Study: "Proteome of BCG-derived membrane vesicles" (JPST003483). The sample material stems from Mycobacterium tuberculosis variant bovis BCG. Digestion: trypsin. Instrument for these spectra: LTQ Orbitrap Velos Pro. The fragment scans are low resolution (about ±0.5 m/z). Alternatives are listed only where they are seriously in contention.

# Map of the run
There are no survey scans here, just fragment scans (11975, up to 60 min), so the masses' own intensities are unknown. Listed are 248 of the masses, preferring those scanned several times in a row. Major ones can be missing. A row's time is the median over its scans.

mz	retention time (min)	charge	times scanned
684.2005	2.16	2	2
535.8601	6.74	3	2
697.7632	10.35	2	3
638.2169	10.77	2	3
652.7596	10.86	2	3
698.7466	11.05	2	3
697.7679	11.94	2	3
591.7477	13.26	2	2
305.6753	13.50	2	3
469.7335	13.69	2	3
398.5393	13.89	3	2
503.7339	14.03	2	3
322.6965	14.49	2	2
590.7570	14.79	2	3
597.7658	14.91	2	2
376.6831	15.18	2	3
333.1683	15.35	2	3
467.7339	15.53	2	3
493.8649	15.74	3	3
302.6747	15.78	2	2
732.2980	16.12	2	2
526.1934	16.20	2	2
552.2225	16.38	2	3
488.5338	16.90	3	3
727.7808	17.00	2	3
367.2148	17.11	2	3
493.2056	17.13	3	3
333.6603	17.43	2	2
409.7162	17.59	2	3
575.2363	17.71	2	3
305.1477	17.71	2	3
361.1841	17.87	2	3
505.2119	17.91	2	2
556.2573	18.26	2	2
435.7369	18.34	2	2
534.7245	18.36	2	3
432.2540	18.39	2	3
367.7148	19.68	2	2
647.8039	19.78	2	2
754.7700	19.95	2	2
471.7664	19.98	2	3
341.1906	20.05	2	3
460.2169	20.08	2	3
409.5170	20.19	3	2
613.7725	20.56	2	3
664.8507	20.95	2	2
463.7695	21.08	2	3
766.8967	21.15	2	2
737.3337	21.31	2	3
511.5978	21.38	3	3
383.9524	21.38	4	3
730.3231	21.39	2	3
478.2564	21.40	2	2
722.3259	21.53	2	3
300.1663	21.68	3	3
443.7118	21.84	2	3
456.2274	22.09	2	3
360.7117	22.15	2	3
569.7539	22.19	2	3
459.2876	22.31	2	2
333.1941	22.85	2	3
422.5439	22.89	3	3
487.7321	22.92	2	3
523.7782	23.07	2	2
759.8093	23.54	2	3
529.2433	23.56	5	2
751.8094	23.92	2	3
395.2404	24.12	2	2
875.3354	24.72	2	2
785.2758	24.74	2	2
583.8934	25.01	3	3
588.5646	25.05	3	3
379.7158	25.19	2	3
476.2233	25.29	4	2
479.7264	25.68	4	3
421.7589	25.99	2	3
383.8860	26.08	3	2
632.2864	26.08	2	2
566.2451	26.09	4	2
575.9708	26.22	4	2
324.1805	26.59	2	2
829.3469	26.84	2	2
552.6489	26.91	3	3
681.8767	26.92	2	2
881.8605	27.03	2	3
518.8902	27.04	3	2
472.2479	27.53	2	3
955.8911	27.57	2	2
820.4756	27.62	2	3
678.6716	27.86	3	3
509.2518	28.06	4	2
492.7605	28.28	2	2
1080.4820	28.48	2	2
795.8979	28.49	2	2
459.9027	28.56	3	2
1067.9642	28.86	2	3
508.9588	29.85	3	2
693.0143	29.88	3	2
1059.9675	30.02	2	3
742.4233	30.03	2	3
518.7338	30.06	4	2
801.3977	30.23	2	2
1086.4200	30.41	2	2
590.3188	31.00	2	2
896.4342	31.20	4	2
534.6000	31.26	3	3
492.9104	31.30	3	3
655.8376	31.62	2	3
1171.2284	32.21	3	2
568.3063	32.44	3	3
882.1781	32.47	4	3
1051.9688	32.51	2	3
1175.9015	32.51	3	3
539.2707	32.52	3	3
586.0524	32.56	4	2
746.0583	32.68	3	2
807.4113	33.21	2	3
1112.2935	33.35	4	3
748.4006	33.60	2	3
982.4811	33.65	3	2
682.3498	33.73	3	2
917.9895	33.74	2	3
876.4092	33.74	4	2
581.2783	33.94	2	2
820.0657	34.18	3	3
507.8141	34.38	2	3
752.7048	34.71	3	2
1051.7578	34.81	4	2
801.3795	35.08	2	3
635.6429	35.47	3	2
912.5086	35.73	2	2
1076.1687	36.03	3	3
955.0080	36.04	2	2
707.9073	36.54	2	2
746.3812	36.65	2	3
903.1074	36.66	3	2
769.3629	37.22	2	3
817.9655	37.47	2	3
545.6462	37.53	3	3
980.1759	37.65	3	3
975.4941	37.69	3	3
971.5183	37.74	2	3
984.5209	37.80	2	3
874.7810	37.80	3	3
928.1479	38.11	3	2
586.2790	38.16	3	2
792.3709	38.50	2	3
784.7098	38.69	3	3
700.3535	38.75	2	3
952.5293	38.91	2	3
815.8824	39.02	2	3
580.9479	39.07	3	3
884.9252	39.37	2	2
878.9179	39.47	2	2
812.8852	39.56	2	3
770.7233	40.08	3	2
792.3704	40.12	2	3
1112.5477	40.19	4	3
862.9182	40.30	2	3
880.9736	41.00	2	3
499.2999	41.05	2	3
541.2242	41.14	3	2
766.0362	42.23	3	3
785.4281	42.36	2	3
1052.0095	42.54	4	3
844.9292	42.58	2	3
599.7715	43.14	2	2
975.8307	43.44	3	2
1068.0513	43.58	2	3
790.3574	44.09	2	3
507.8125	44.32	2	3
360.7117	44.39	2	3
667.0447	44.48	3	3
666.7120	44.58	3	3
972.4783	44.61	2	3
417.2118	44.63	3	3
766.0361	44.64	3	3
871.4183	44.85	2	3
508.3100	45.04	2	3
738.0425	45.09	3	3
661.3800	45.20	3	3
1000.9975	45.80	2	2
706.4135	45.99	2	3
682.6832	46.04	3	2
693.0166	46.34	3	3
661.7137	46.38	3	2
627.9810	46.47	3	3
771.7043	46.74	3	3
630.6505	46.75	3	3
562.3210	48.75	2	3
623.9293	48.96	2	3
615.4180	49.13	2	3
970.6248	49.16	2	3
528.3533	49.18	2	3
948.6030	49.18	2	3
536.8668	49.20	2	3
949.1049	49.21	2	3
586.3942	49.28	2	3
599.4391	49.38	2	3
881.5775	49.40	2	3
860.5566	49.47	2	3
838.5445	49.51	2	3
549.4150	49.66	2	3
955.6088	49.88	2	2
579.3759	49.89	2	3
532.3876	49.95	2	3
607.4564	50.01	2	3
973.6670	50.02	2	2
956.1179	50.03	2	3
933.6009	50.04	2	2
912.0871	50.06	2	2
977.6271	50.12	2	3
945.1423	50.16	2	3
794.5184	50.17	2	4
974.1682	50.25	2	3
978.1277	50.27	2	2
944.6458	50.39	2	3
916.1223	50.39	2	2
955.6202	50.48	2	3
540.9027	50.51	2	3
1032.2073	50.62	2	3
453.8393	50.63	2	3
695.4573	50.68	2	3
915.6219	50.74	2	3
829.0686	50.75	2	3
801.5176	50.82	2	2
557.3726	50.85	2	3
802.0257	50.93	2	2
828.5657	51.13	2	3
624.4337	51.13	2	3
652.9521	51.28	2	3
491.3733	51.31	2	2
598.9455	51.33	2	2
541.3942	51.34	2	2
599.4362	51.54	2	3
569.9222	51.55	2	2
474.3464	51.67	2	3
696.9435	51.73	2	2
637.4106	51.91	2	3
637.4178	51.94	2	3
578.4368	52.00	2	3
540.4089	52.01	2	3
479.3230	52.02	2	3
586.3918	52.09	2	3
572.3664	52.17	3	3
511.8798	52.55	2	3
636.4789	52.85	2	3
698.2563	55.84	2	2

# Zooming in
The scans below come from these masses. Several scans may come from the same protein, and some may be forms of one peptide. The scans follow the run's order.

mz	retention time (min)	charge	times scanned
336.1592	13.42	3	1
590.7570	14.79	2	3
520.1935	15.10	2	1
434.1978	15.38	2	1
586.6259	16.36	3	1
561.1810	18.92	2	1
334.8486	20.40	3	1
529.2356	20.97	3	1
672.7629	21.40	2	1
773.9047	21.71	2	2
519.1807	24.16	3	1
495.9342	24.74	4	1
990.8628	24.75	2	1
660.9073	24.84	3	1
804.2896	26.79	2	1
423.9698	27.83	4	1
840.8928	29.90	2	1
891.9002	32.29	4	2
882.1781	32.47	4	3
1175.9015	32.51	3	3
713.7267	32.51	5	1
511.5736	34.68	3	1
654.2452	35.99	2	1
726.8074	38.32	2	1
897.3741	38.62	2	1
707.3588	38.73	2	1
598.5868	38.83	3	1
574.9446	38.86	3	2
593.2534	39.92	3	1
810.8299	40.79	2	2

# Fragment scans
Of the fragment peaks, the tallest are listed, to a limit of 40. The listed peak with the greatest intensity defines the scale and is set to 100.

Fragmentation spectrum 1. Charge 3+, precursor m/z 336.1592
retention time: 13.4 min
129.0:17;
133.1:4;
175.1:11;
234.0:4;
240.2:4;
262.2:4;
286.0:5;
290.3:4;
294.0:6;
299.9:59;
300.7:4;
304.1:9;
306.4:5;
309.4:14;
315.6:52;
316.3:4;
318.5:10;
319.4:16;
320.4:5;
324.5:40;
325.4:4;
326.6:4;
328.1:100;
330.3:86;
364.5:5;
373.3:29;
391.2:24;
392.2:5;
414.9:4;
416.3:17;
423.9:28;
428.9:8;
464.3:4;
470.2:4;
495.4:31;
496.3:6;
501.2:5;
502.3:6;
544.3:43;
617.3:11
Labelled peaks: 133.1 is a1, 175.1 is y1, 234.0 is a2, 262.2 is b2, 304.1 is y2, 309.4 is y5++, 330.3 is precursor-H2O+++, 391.2 is y3, 392.2 is y3 13C, 423.9 is y7++, 617.3 is y5
Shortlist:
1. C[+57.0215]TKPESER [99%]
From: Albumin (ALB, P02769, Bos taurus), a common contaminant

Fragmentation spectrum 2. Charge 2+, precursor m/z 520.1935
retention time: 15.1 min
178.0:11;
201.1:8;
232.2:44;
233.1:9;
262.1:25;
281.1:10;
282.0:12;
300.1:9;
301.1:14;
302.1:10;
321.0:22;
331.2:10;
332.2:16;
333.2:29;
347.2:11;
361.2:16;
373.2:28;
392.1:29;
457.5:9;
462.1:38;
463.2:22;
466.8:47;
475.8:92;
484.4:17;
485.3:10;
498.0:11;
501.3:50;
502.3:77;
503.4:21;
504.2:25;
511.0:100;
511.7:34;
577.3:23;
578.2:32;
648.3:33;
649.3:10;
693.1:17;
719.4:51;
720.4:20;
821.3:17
Labelled peaks: 201.1 is y2-H2O, 321.0 is b2, 347.2 is y3, 392.1 is b3, 462.1 is y4, 475.8 is b8++, 511.0 is precursor-H2O++, 577.3 is y5, 578.2 is b5, 648.3 is y6, 649.3 is y6 13C, 693.1 is b6, 719.4 is y7, 720.4 is y7 13C, 821.3 is b7
Shortlist:
1. C[+57.0215]C[+57.0215]AADDKEA [99%]
From: Albumin (ALB, P02769, Bos taurus), a common contaminant

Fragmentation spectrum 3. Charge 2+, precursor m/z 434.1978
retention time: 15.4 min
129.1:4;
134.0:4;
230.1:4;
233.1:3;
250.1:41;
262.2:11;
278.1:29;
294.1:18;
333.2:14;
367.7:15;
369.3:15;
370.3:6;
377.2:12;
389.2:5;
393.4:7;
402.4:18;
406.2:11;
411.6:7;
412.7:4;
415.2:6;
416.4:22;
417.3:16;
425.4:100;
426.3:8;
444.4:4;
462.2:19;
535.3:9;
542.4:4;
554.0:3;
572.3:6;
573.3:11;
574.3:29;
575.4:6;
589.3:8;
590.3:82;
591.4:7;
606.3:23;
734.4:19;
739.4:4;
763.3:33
Labelled peaks: 134.0 is y1, 250.1 is a2, 262.2 is y2, 278.1 is b2, 333.2 is y3, 367.7 is b6++, 377.2 is y6++, 389.2 is b3-NH3, 406.2 is b3, 425.4 is precursor-H2O++, 444.4 is y4-H2O, 462.2 is y4, 535.3 is b4, 572.3 is y5-H2O, 573.3 is y5-NH3, 589.3 is b5-NH3, 590.3 is y5, 591.4 is y5 13C, 606.3 is b5, 734.4 is b6
Shortlist:
1. NYQEAKD [99%]
From: Albumin (ALB, P02769, Bos taurus), a common contaminant

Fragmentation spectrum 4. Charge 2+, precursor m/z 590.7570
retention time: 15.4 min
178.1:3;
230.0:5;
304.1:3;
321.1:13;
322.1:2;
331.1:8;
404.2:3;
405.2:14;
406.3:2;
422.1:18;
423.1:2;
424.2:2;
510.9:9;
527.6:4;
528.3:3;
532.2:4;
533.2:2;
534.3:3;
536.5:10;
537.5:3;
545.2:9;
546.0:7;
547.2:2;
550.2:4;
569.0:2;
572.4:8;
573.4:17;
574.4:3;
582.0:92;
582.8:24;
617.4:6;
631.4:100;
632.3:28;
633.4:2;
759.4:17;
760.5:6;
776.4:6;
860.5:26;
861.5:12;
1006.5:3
Labelled peaks: 321.1 is b2, 404.2 is b3-H2O, 405.2 is y3, 406.3 is y3 13C, 422.1 is b3, 423.1 is b3 13C, 510.9 is y8++, 532.2 is b4-H2O, 534.3 is y4, 550.2 is b4, 582.0 is precursor-H2O++, 631.4 is y5, 632.3 is y5 13C, 759.4 is y6, 760.5 is y6 13C, 776.4 is b6, 860.5 is y7, 861.5 is y7 13C, 1006.5 is b8
Shortlist:
1. C[+57.0215]C[+57.0215]TKPESE[+14.0157]R [85%]
2. something else [15%]
From: Albumin (ALB, P02769, Bos taurus), a common contaminant

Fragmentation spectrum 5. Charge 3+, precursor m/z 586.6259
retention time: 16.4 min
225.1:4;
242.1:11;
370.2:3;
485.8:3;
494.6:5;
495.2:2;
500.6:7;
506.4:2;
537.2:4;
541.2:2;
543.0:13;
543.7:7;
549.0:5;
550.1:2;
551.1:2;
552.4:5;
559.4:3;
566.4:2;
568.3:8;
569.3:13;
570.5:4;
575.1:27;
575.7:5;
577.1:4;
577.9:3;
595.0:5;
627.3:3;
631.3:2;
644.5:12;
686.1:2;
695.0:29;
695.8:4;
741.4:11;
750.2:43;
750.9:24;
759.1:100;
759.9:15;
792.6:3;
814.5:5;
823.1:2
Labelled peaks: 225.1 is b2-NH3, 242.1 is b2, 370.2 is b3, 552.4 is b5-H2O, 559.4 is y9++, 566.4 is b10++, 595.0 is y10++, 627.3 is y5, 644.5 is y11++, 695.0 is y12++, 759.1 is y13++, 792.6 is b14++, 823.1 is y14++
Shortlist:
1. LQQTVAEHSHSEVHR [99%]
From: Ribosomal RNA small subunit methyltransferase A (ksgA, P9WH07)

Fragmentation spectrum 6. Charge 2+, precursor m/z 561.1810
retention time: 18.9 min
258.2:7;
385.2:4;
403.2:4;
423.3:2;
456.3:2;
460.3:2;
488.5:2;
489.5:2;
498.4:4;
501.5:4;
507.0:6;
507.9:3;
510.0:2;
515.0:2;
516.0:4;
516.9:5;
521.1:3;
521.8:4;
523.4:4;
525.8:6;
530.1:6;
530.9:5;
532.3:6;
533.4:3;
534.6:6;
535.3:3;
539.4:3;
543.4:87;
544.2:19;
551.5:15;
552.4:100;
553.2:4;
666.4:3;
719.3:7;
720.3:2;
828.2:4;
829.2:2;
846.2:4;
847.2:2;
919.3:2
Labelled peaks: 258.2 is y2-H2O, 385.2 is b3-H2O, 403.2 is b3, 423.3 is y3, 551.5 is y4, 552.4 is precursor-H2O++, 719.3 is y5, 720.3 is y5 13C, 828.2 is b6-H2O, 846.2 is b6, 847.2 is b6 13C
Shortlist:
1. QNC[+57.0215]DQFEK, carrying an iron(III) ion in place of three protons (+52.911 Da) at an undetermined site [90%]
From: Albumin (ALB, P02769, Bos taurus), a common contaminant

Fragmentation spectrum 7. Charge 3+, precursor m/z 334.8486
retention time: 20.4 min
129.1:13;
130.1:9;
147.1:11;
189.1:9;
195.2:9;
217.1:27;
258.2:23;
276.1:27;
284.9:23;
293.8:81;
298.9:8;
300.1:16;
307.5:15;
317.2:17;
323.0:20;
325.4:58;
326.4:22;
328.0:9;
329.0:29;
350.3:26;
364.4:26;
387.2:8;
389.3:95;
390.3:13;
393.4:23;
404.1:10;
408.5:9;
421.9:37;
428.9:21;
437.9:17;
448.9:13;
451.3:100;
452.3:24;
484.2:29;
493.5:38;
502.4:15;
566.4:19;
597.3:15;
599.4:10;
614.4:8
Labelled peaks: 129.1 is y1-H2O, 147.1 is y1, 258.2 is y2-H2O or b2-H2O, 276.1 is y2 or b2, 329.0 is precursor-H2O+++, 364.4 is b6++ or y6++, 387.2 is b3-NH3, 389.3 is y3, 390.3 is y3 13C, 404.1 is b3, 421.9 is y7++, 428.9 is b7++, 502.4 is y4, 599.4 is y5, 614.4 is b5
Shortlist:
1. C[+57.0215]DKPLLEK [99%]
From: Albumin (ALB, P02769, Bos taurus), a common contaminant

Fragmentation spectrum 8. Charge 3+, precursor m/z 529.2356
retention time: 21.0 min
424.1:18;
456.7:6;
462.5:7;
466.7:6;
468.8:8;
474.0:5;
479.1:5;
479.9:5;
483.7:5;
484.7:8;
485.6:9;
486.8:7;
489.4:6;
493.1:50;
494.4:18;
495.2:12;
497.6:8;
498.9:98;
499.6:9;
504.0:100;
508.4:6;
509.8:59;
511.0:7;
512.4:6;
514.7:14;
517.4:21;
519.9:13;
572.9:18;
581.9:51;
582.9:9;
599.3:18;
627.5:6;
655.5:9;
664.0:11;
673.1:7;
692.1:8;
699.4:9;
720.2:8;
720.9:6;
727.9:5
Labelled peaks: 424.1 is b3, 494.4 is b7++, 581.9 is y9++, 599.3 is y5 or b9++
Shortlist:
1. LKEC[+57.0215]C[+57.0215]DKPLLEK, carrying an iron(III) ion in place of three protons (+52.911 Da) at an undetermined site [90%]
From: Albumin (ALB, P02769, Bos taurus), a common contaminant

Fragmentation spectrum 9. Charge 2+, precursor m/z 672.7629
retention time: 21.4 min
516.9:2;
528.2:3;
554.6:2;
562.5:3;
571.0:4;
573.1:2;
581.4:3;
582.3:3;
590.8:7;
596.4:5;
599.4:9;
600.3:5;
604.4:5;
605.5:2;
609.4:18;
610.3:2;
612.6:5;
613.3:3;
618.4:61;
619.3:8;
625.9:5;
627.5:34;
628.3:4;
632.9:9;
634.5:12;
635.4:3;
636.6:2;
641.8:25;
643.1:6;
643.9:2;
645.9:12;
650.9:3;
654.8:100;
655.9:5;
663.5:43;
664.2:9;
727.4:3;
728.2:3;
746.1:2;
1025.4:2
Labelled peaks: no assignments
Shortlist: no confident match

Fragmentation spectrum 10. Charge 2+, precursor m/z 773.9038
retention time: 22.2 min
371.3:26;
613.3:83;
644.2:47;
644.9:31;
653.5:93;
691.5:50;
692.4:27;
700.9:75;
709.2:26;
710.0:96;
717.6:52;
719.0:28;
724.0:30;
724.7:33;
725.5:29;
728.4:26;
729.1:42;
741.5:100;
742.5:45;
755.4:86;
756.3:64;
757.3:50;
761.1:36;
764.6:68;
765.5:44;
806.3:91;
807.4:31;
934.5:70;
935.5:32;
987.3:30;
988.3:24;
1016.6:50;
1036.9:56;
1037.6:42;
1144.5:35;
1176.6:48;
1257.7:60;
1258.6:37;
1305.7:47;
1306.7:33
Labelled peaks: 371.3 is b3, 613.3 is y5, 653.5 is y10++, 717.6 is y11++, 741.5 is y6, 742.5 is y6 13C, 764.6 is precursor-H2O++, 806.3 is b6, 807.4 is b6 13C, 934.5 is b7, 935.5 is b7 13C, 1016.6 is y8, 1144.5 is b9, 1176.6 is y9, 1257.7 is b10, 1258.6 is b10 13C, 1305.7 is y10, 1306.7 is y10 13C
Shortlist:
1. LKEC[+57.0215]C[+57.0215]DKPLLE[+14.0157]K [90%]
From: Albumin (ALB, P02769, Bos taurus), a common contaminant

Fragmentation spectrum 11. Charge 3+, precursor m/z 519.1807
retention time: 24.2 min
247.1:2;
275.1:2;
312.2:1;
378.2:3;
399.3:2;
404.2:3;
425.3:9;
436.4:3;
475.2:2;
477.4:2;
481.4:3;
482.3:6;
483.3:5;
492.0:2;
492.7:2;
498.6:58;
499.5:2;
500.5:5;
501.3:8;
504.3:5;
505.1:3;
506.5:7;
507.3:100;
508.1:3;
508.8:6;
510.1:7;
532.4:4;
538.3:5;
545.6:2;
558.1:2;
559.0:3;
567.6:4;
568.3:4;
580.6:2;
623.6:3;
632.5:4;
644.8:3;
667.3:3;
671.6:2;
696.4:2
Labelled peaks: 275.1 is b2-H2O, 378.2 is y3, 425.3 is y6++, 532.4 is y8++, 538.3 is y4, 667.3 is y5
Shortlist:
1. EYEATLEEC[+57.0215]C[+57.0215]AK with an iron(III) ion in place of three protons (+52.911 Da); the site is not settled [40%]
2. something else [60%]
From: Albumin (ALB, P02769, Bos taurus), a common contaminant, if the peptide is right

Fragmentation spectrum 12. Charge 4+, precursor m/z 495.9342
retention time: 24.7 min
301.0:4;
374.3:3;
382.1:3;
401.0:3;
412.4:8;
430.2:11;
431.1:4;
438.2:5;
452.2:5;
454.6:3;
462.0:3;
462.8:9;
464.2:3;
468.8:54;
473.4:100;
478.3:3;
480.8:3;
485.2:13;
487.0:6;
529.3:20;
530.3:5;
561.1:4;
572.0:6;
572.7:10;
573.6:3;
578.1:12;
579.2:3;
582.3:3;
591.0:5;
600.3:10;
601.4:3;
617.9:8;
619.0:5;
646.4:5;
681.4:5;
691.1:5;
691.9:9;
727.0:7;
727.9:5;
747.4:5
Labelled peaks: 430.2 is y4, 431.1 is y4 13C, 468.8 is y12+++, 529.3 is y5, 530.3 is y5 13C, 578.1 is b5, 579.2 is b5 13C, 582.3 is y6-H2O, 600.3 is y6, 601.4 is y6 13C, 617.9 is b10++, 747.4 is y7
Shortlist:
1. C[+57.0215]C[+57.0215]AADDKEAC[+57.0215]FAVEGPK, carrying an iron(III) ion in place of three protons (+52.911 Da) at an undetermined site [90%]
From: Albumin (ALB, P02769, Bos taurus), a common contaminant

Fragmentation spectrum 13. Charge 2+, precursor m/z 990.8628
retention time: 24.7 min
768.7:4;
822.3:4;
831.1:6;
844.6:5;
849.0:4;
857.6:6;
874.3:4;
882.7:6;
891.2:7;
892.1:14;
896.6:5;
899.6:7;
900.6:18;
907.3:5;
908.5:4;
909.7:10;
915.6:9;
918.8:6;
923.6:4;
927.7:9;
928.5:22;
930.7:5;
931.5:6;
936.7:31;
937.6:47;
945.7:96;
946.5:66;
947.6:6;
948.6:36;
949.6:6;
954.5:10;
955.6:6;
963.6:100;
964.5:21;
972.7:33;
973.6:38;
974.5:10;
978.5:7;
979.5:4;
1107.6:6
Labelled peaks: 874.3 is b7, 907.3 is y8, 978.5 is y9, 979.5 is y9 13C, 1107.6 is y10
Shortlist:
1. C[+57.0215]C[+57.0215]AADDKEAC[+57.0215]FAVEGPK plus an iron(III) ion in place of three protons (+52.911 Da), site not determined [40%]
2. something else [60%]
From: Albumin (ALB, P02769, Bos taurus), a common contaminant, if the peptide is right

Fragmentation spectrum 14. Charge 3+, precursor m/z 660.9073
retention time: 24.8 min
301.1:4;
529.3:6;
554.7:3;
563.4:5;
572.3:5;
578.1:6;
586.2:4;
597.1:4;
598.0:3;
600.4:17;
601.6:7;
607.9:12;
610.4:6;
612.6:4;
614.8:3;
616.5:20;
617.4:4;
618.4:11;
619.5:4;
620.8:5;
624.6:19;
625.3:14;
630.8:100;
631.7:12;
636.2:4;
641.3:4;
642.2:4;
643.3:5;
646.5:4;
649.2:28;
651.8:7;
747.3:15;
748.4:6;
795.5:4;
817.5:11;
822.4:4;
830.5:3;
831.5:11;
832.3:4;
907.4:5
Same neutral mass as scan 12, in a different charge state and at about the same time. A modification may sit on another residue here, which would move the fragments between the two sites. Shared peaks include scan 12's y5, y6 and y7.
Labelled peaks: 301.1 is y3, 529.3 is y5, 600.4 is y6, 601.6 is y6 13C, 607.9 is y16+++, 618.4 is y11++, 630.8 is b5, 631.7 is b5 13C, 747.3 is y7, 748.4 is y7 13C, 795.5 is y14++, 907.4 is y8
Shortlist:
1. C[+57.0215]C[+57.0215]AADDKEAC[+57.0215]FAVEGPK plus an iron(III) ion in place of three protons (+52.911 Da), site not determined [90%]
From: Albumin (ALB, P02769, Bos taurus), a common contaminant

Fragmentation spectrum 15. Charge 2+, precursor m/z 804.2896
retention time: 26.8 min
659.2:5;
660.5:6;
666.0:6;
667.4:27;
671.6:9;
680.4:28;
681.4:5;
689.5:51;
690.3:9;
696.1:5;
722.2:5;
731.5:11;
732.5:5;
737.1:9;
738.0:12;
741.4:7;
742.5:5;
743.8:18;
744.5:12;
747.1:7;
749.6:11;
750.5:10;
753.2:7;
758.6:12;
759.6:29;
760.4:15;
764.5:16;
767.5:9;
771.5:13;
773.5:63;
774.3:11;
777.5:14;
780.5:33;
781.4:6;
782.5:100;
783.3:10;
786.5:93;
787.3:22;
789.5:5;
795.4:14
Labelled peaks: no assignments
Shortlist: unidentified

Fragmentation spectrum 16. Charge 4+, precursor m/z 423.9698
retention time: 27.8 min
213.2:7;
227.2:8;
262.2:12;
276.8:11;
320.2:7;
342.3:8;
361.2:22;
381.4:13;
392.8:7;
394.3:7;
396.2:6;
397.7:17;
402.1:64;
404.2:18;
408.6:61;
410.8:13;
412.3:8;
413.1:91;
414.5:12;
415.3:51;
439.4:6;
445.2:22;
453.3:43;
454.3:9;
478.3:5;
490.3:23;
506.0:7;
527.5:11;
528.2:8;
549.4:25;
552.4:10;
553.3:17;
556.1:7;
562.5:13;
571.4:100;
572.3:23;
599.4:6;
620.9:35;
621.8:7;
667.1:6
Labelled peaks: no assignments
Shortlist: unassigned

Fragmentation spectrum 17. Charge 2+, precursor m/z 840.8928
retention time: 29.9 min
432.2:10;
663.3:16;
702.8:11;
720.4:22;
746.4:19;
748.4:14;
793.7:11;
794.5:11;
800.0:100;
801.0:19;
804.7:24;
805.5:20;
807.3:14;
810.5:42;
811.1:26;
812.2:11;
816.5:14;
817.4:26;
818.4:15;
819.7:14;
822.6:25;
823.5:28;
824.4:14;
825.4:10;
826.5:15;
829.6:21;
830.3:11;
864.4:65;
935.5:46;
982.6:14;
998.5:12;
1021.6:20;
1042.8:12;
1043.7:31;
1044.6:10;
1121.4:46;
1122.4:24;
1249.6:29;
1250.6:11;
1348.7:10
Labelled peaks: 432.2 is b4, 663.3 is y6, 720.4 is y7, 746.4 is b6, 748.4 is y14++, 807.3 is y8, 817.4 is b7, 818.4 is b7 13C, 864.4 is y9, 935.5 is y10, 1121.4 is y11, 1122.4 is y11 13C, 1249.6 is y12, 1250.6 is y12 13C, 1348.7 is y13
Shortlist:
1. NAFVQWAGSGSESANR [99%]
From: Ribosomal RNA small subunit methyltransferase A (ksgA, P9WH07)

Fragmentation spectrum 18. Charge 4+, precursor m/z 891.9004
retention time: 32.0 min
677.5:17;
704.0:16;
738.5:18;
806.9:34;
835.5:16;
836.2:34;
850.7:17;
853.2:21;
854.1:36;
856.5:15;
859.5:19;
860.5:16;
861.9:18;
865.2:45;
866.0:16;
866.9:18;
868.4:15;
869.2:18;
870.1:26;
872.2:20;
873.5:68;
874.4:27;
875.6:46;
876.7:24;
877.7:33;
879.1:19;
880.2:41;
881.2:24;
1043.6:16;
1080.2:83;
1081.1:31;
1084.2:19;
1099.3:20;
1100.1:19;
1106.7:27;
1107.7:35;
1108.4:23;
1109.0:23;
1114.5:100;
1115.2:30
Labelled peaks: no assignments
Shortlist: unassigned

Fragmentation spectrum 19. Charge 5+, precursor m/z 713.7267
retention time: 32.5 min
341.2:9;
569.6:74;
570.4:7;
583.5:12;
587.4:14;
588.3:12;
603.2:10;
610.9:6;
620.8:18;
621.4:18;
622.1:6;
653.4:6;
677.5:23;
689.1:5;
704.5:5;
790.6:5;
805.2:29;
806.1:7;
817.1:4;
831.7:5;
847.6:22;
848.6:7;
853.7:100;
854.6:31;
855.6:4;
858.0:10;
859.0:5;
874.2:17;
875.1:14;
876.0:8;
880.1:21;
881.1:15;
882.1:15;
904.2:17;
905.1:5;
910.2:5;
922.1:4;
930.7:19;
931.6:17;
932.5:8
Labelled peaks: 569.6 is y15+++, 620.8 is b11++ or b16+++, 677.5 is b12++, 805.2 is y14++, 817.1 is b14++, 853.7 is y15++, 874.2 is b15++, 910.2 is y16++, 930.7 is b16++
Shortlist:
1. SHC[+57.0215]IAEVEKDAIPENLPPLTADFAEDKDVC[+57.0215]K plus an iron(III) ion in place of three protons (+52.911 Da), site not determined [40%]
2. something else [60%]
From: Albumin (ALB, P02769, Bos taurus), a common contaminant, if the peptide is right

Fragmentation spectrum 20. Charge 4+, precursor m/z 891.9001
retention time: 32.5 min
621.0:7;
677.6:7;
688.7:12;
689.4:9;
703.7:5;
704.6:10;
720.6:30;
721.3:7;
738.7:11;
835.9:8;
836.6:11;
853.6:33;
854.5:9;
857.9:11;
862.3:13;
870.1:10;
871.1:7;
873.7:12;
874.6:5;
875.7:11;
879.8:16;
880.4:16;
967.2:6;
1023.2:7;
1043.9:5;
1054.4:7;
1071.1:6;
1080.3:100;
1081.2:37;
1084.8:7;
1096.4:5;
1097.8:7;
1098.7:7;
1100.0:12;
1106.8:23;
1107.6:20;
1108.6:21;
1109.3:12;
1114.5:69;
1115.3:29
Labelled peaks: no assignments
Shortlist: unknown

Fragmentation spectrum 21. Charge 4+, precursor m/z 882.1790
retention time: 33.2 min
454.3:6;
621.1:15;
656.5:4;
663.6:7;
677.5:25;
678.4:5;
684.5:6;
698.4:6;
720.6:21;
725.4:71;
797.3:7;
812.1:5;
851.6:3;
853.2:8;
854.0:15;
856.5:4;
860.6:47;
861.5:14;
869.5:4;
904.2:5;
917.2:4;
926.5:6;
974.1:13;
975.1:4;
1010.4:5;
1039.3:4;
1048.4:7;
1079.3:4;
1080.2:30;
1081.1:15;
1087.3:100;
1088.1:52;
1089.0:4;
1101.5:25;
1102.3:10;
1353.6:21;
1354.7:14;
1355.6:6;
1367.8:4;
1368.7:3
Labelled peaks: 454.3 is y7++, 621.1 is b11++ or y10++, 656.5 is y11++, 677.5 is b12++, 698.4 is b6, 725.4 is y19+++, 797.3 is b7, 812.1 is y14++, 851.6 is y15-H2O++, 860.6 is y15++, 904.2 is b16++, 917.2 is y16++, 926.5 is b8, 974.1 is y17++, 1010.4 is y27+++, 1087.3 is y19++, 1101.5 is y29+++, 1353.6 is b12, 1354.7 is b12 13C
Shortlist:
1. SHC[+57.0215]IAEVEKDAIPENLPPLTADFAE[+14.0157]DKDVC[+57.0215]K [35%]
2. SHC[+57.0215]IAEVEKDAIPENLPPLTADFAEDK[+14.0157]DVC[+57.0215]K [20%]
3. SHC[+57.0215]IAEVEKDAIPENLPPLTADFAEDKD[+14.0157]VC[+57.0215]K [20%]
4. SHC[+57.0215]IAEVEKDAIPENLPPLTADFAED[+14.0157]KDVC[+57.0215]K [10%]
5. something else [15%]
The doubt is over which residue is modified.
From: Albumin (ALB, P02769, Bos taurus), a common contaminant, if the peptide is right

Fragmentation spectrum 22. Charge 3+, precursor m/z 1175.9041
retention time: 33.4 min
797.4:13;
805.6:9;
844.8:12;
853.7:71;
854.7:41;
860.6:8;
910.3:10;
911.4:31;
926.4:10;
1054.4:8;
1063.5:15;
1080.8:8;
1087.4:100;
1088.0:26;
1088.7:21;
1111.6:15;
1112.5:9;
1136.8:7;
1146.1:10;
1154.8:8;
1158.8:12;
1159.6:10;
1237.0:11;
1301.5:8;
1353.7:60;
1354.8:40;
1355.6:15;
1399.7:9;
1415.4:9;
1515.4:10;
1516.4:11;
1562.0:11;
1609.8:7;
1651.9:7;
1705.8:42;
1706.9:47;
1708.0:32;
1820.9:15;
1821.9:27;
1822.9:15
Labelled peaks: 797.4 is b7, 853.7 is y15++, 910.3 is y16++, 911.4 is b16++, 926.4 is b8, 1087.4 is y19++, 1111.6 is y9, 1112.5 is y9 13C, 1237.0 is y22++, 1353.7 is b12, 1354.8 is b12 13C, 1609.8 is b29++, 1705.8 is y15, 1706.9 is y15 13C, 1820.9 is b16
Shortlist:
1. SHC[+57.0215]IAEVEKDAIPE[+14.0157]NLPPLTADFAEDKDVC[+57.0215]K [35%]
2. something else [65%]
From: Albumin (ALB, P02769, Bos taurus), a common contaminant, if the peptide is right

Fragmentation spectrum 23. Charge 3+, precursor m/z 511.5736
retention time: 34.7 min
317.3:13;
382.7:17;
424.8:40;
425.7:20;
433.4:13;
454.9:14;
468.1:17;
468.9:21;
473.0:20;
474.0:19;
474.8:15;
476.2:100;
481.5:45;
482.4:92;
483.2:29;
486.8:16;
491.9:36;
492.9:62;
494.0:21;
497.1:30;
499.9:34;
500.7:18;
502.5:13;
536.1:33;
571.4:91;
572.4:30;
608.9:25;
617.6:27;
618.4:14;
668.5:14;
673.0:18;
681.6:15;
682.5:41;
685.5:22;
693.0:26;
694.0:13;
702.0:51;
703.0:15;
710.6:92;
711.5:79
Labelled peaks: no assignments
Shortlist: none found

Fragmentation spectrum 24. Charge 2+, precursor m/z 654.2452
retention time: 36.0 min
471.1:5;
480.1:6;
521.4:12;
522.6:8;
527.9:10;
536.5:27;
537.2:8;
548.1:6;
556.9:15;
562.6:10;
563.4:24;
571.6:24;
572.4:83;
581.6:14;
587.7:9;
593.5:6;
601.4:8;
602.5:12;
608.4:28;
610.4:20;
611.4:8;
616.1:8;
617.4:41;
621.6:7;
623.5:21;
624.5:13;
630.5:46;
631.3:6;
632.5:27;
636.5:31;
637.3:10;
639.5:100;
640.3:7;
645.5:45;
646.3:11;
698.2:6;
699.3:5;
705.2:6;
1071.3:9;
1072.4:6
Labelled peaks: no assignments
Shortlist: unassigned

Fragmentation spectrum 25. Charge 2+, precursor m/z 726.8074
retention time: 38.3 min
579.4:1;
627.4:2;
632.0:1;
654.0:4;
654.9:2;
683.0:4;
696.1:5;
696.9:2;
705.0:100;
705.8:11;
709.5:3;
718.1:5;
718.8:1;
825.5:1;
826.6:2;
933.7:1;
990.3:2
Labelled peaks: 718.1 is precursor-H2O++
Shortlist:
1. TVMENFVAFVDK, carrying an iron(III) ion in place of three protons (+52.911 Da) at an undetermined site [40%]
2. something else [60%]
From: Albumin (ALB, P02769, Bos taurus), a common contaminant, if the peptide is right

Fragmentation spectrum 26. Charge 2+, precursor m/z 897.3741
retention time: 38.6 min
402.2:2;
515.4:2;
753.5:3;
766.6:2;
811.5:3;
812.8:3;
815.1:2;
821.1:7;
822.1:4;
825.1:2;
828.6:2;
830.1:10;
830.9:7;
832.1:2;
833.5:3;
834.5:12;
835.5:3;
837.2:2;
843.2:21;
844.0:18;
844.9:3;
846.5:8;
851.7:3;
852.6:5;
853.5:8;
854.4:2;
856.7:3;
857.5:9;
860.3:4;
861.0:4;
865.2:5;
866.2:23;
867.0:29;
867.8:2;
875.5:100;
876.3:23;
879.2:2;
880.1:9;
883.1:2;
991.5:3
Labelled peaks: 402.2 is y3, 515.4 is y4, 811.5 is y7-NH3, 991.5 is y8
Shortlist:
1. M[+15.9949]PC[+57.0215]TEDYLSLILNR + an iron(III) ion in place of three protons (+52.911 Da) (site open) [40%]
2. something else [60%]
From: Albumin (ALB, P02769, Bos taurus), a common contaminant, if the peptide is right

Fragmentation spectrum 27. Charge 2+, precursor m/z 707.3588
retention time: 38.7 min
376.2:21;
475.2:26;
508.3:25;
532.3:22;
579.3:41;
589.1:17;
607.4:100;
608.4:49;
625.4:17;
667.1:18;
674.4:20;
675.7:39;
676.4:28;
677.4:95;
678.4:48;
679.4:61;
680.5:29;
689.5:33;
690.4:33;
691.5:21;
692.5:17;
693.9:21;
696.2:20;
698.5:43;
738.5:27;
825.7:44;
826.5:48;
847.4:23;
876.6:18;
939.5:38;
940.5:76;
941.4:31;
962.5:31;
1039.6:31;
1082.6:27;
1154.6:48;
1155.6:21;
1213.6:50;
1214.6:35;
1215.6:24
Labelled peaks: 475.2 is b4, 508.3 is y4, 579.3 is y5, 589.1 is b5, 607.4 is y10++, 678.4 is y6, 698.5 is precursor-H2O++, 939.5 is y8, 1082.6 is y9, 1213.6 is y10, 1214.6 is y10 13C
Shortlist:
1. TVME[+14.0157]NFVAFVDK [90%]
From: Albumin (ALB, P02769, Bos taurus), a common contaminant

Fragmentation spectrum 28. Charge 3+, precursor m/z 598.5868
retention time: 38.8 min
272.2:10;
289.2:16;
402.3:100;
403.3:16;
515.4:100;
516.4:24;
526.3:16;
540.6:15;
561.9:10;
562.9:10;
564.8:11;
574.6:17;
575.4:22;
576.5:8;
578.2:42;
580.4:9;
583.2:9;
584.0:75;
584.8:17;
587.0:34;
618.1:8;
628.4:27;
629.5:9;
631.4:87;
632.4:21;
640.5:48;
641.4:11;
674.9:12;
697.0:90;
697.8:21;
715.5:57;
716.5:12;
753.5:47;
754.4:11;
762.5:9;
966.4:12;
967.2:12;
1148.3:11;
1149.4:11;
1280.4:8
Labelled peaks: 272.2 is y2-NH3, 289.2 is y2, 402.3 is y3, 403.3 is y3 13C, 515.4 is y4, 516.4 is y4 13C, 540.6 is b8++, 584.0 is b9++, 628.4 is y5, 629.5 is y5 13C, 631.4 is b10-H2O++, 640.5 is b10++, 697.0 is b11++, 715.5 is y6, 716.5 is y6 13C, 753.5 is b12++, 966.4 is b7
Shortlist:
1. M[+15.9949]PC[+57.0215]TEDYLSLILNR with an iron(III) ion in place of three protons (+52.911 Da) (unlocalised) [40%]
2. something else [60%]
From: Albumin (ALB, P02769, Bos taurus), a common contaminant, if the peptide is right

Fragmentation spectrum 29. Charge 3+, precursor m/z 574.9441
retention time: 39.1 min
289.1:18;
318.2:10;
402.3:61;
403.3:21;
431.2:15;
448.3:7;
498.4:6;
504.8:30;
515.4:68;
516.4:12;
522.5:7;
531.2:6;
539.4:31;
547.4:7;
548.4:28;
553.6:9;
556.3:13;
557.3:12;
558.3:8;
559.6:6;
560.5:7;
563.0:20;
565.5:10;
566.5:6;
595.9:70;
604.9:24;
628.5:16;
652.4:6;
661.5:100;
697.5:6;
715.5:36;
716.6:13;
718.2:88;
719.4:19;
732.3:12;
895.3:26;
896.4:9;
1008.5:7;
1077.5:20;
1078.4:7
Labelled peaks: 289.1 is y2, 402.3 is y3, 403.3 is y3 13C, 448.3 is b7++, 498.4 is y4-NH3, 504.8 is b8++, 515.4 is y4, 516.4 is y4 13C, 539.4 is b9-H2O++, 548.4 is b9++, 595.9 is b10-H2O++, 604.9 is b10++, 628.5 is y5, 652.4 is b11-H2O++, 661.5 is b11++, 697.5 is y6-H2O, 715.5 is y6, 716.6 is y6 13C, 718.2 is b12++, 732.3 is b6, 895.3 is b7, 896.4 is b7 13C, 1008.5 is b8
Shortlist:
1. M[+15.9949]PC[+57.0215]T[-18.0106]EDYLSLILNR [40%]
2. M[+15.9949]PC[+57.0215]TED[-18.0106]YLSLILNR [30%]
3. M[+15.9949]PC[+57.0215]TE[-18.0106]DYLSLILNR [20%]
The doubt is over which residue is modified.
From: Albumin (ALB, P02769, Bos taurus), a common contaminant

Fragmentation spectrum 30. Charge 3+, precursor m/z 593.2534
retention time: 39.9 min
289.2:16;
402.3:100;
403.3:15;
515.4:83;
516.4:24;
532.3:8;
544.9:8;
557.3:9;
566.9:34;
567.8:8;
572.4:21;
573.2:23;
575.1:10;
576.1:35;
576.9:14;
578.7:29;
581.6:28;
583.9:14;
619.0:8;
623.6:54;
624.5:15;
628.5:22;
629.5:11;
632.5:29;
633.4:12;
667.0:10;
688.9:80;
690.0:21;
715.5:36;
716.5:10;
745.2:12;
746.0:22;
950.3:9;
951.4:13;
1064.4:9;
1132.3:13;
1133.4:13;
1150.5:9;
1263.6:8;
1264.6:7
Labelled peaks: 289.2 is y2, 402.3 is y3, 403.3 is y3 13C, 515.4 is y4, 516.4 is y4 13C, 532.3 is b8++, 566.9 is b9-H2O++, 576.1 is b9++, 628.5 is y5, 629.5 is y5 13C, 632.5 is b10++, 688.9 is b11++, 715.5 is y6, 716.5 is y6 13C, 745.2 is b12++, 950.3 is b7, 1132.3 is b9-H2O, 1150.5 is b9, 1263.6 is b10, 1264.6 is b10 13C
Shortlist:
1. MPC[+57.0215]TEDYLSLILNR with an iron(III) ion in place of three protons (+52.911 Da); the site is not settled [90%]
From: Albumin (ALB, P02769, Bos taurus), a common contaminant

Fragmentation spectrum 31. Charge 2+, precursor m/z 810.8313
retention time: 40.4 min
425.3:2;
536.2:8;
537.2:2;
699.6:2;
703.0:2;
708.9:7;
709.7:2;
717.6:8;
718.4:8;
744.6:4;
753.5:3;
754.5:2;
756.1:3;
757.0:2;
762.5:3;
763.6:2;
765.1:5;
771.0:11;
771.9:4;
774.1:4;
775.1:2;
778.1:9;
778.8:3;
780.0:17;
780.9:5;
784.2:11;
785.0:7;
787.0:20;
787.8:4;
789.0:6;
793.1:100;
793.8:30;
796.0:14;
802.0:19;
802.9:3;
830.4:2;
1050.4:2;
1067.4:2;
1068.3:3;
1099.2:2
Labelled peaks: 425.3 is y3, 536.2 is y4-H2O, 802.0 is precursor-H2O++, 830.4 is y6, 1067.4 is b9
Shortlist:
1. DAFLGSFLYEYSR and an iron(III) ion in place of three protons (+52.911 Da), position not fixed by the fragments [40%]
2. something else [60%]
From: Albumin (ALB, P02769, Bos taurus), a common contaminant, if the peptide is right

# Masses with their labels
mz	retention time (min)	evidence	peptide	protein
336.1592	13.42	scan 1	C[+57.0215]TKPESER	ALB of Bos taurus, a contaminant
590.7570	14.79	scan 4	C[+57.0215]C[+57.0215]TKPESE[+14.0157]R	ALB of Bos taurus, a contaminant
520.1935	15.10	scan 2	C[+57.0215]C[+57.0215]AADDKEA	ALB of Bos taurus, a contaminant
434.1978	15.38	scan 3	NYQEAKD	ALB of Bos taurus, a contaminant
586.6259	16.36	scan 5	LQQTVAEHSHSEVHR	ksgA
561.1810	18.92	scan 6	QNC[+57.0215]DQFEK with an iron(III) ion in place of three protons (+52.911 Da); the site is not settled	ALB of Bos taurus, a contaminant
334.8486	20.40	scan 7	C[+57.0215]DKPLLEK	ALB of Bos taurus, a contaminant
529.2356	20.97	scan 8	LKEC[+57.0215]C[+57.0215]DKPLLEK + an iron(III) ion in place of three protons (+52.911 Da) (site open)	ALB of Bos taurus, a contaminant
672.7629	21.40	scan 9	no label	-
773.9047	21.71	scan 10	LKEC[+57.0215]C[+57.0215]DKPLLE[+14.0157]K	ALB of Bos taurus, a contaminant
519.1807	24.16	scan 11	EYEATLEEC[+57.0215]C[+57.0215]AK with an iron(III) ion in place of three protons (+52.911 Da) (unlocalised) (only a guess)	ALB of Bos taurus, a contaminant, if the peptide is right
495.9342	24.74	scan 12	C[+57.0215]C[+57.0215]AADDKEAC[+57.0215]FAVEGPK with an iron(III) ion in place of three protons (+52.911 Da) (unlocalised)	ALB of Bos taurus, a contaminant
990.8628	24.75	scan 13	C[+57.0215]C[+57.0215]AADDKEAC[+57.0215]FAVEGPK, carrying an iron(III) ion in place of three protons (+52.911 Da) at an undetermined site (only a guess)	ALB of Bos taurus, a contaminant, if the peptide is right
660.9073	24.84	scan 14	C[+57.0215]C[+57.0215]AADDKEAC[+57.0215]FAVEGPK and an iron(III) ion in place of three protons (+52.911 Da), position not fixed by the fragments	ALB of Bos taurus, a contaminant
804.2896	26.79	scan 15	no label	-
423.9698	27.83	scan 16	no label	-
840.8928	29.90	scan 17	NAFVQWAGSGSESANR	ksgA
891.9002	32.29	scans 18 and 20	no label	-
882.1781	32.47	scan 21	SHC[+57.0215]IAEVEKDAIPENLPPLTADFAE[+14.0157]DKDVC[+57.0215]K (only a guess)	ALB of Bos taurus, a contaminant, if the peptide is right
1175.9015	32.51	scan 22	SHC[+57.0215]IAEVEKDAIPE[+14.0157]NLPPLTADFAEDKDVC[+57.0215]K (only a guess)	ALB of Bos taurus, a contaminant, if the peptide is right
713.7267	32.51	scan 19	SHC[+57.0215]IAEVEKDAIPENLPPLTADFAEDKDVC[+57.0215]K with an iron(III) ion in place of three protons (+52.911 Da) (unlocalised) (only a guess)	ALB of Bos taurus, a contaminant, if the peptide is right
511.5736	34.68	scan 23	no label	-
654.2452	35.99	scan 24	no label	-
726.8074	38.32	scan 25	TVMENFVAFVDK with an iron(III) ion in place of three protons (+52.911 Da) (unlocalised) (only a guess)	ALB of Bos taurus, a contaminant, if the peptide is right
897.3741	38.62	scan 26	M[+15.9949]PC[+57.0215]TEDYLSLILNR plus an iron(III) ion in place of three protons (+52.911 Da), site not determined (only a guess)	ALB of Bos taurus, a contaminant, if the peptide is right
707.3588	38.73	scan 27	TVME[+14.0157]NFVAFVDK	ALB of Bos taurus, a contaminant
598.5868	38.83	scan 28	M[+15.9949]PC[+57.0215]TEDYLSLILNR with an iron(III) ion in place of three protons (+52.911 Da) (unlocalised) (only a guess)	ALB of Bos taurus, a contaminant, if the peptide is right
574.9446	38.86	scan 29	M[+15.9949]PC[+57.0215]T[-18.0106]EDYLSLILNR (site uncertain)	ALB of Bos taurus, a contaminant
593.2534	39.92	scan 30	MPC[+57.0215]TEDYLSLILNR with an iron(III) ion in place of three protons (+52.911 Da); the site is not settled	ALB of Bos taurus, a contaminant
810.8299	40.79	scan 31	DAFLGSFLYEYSR, carrying an iron(III) ion in place of three protons (+52.911 Da) at an undetermined site (only a guess)	ALB of Bos taurus, a contaminant, if the peptide is right

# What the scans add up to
- Scans 1, 2, 3, 4, 6, 7, 8, 10, 12, 14, 27, 29 and 30: 10 peptides of Albumin (ALB, P02769, Bos taurus), a common contaminant. These scans cover residues 298-309, 341-347, 413-420, 460-482 and 569-597 of its 607 residues. Scans 11, 13, 19, 21, 22, 25, 26, 28 and 31 may belong here too.
- Scans 5 and 17: 2 peptides of Ribosomal RNA small subunit methyltransferase A (ksgA, P9WH07). These scans cover residues 94-108 and 250-265 of its 317 residues.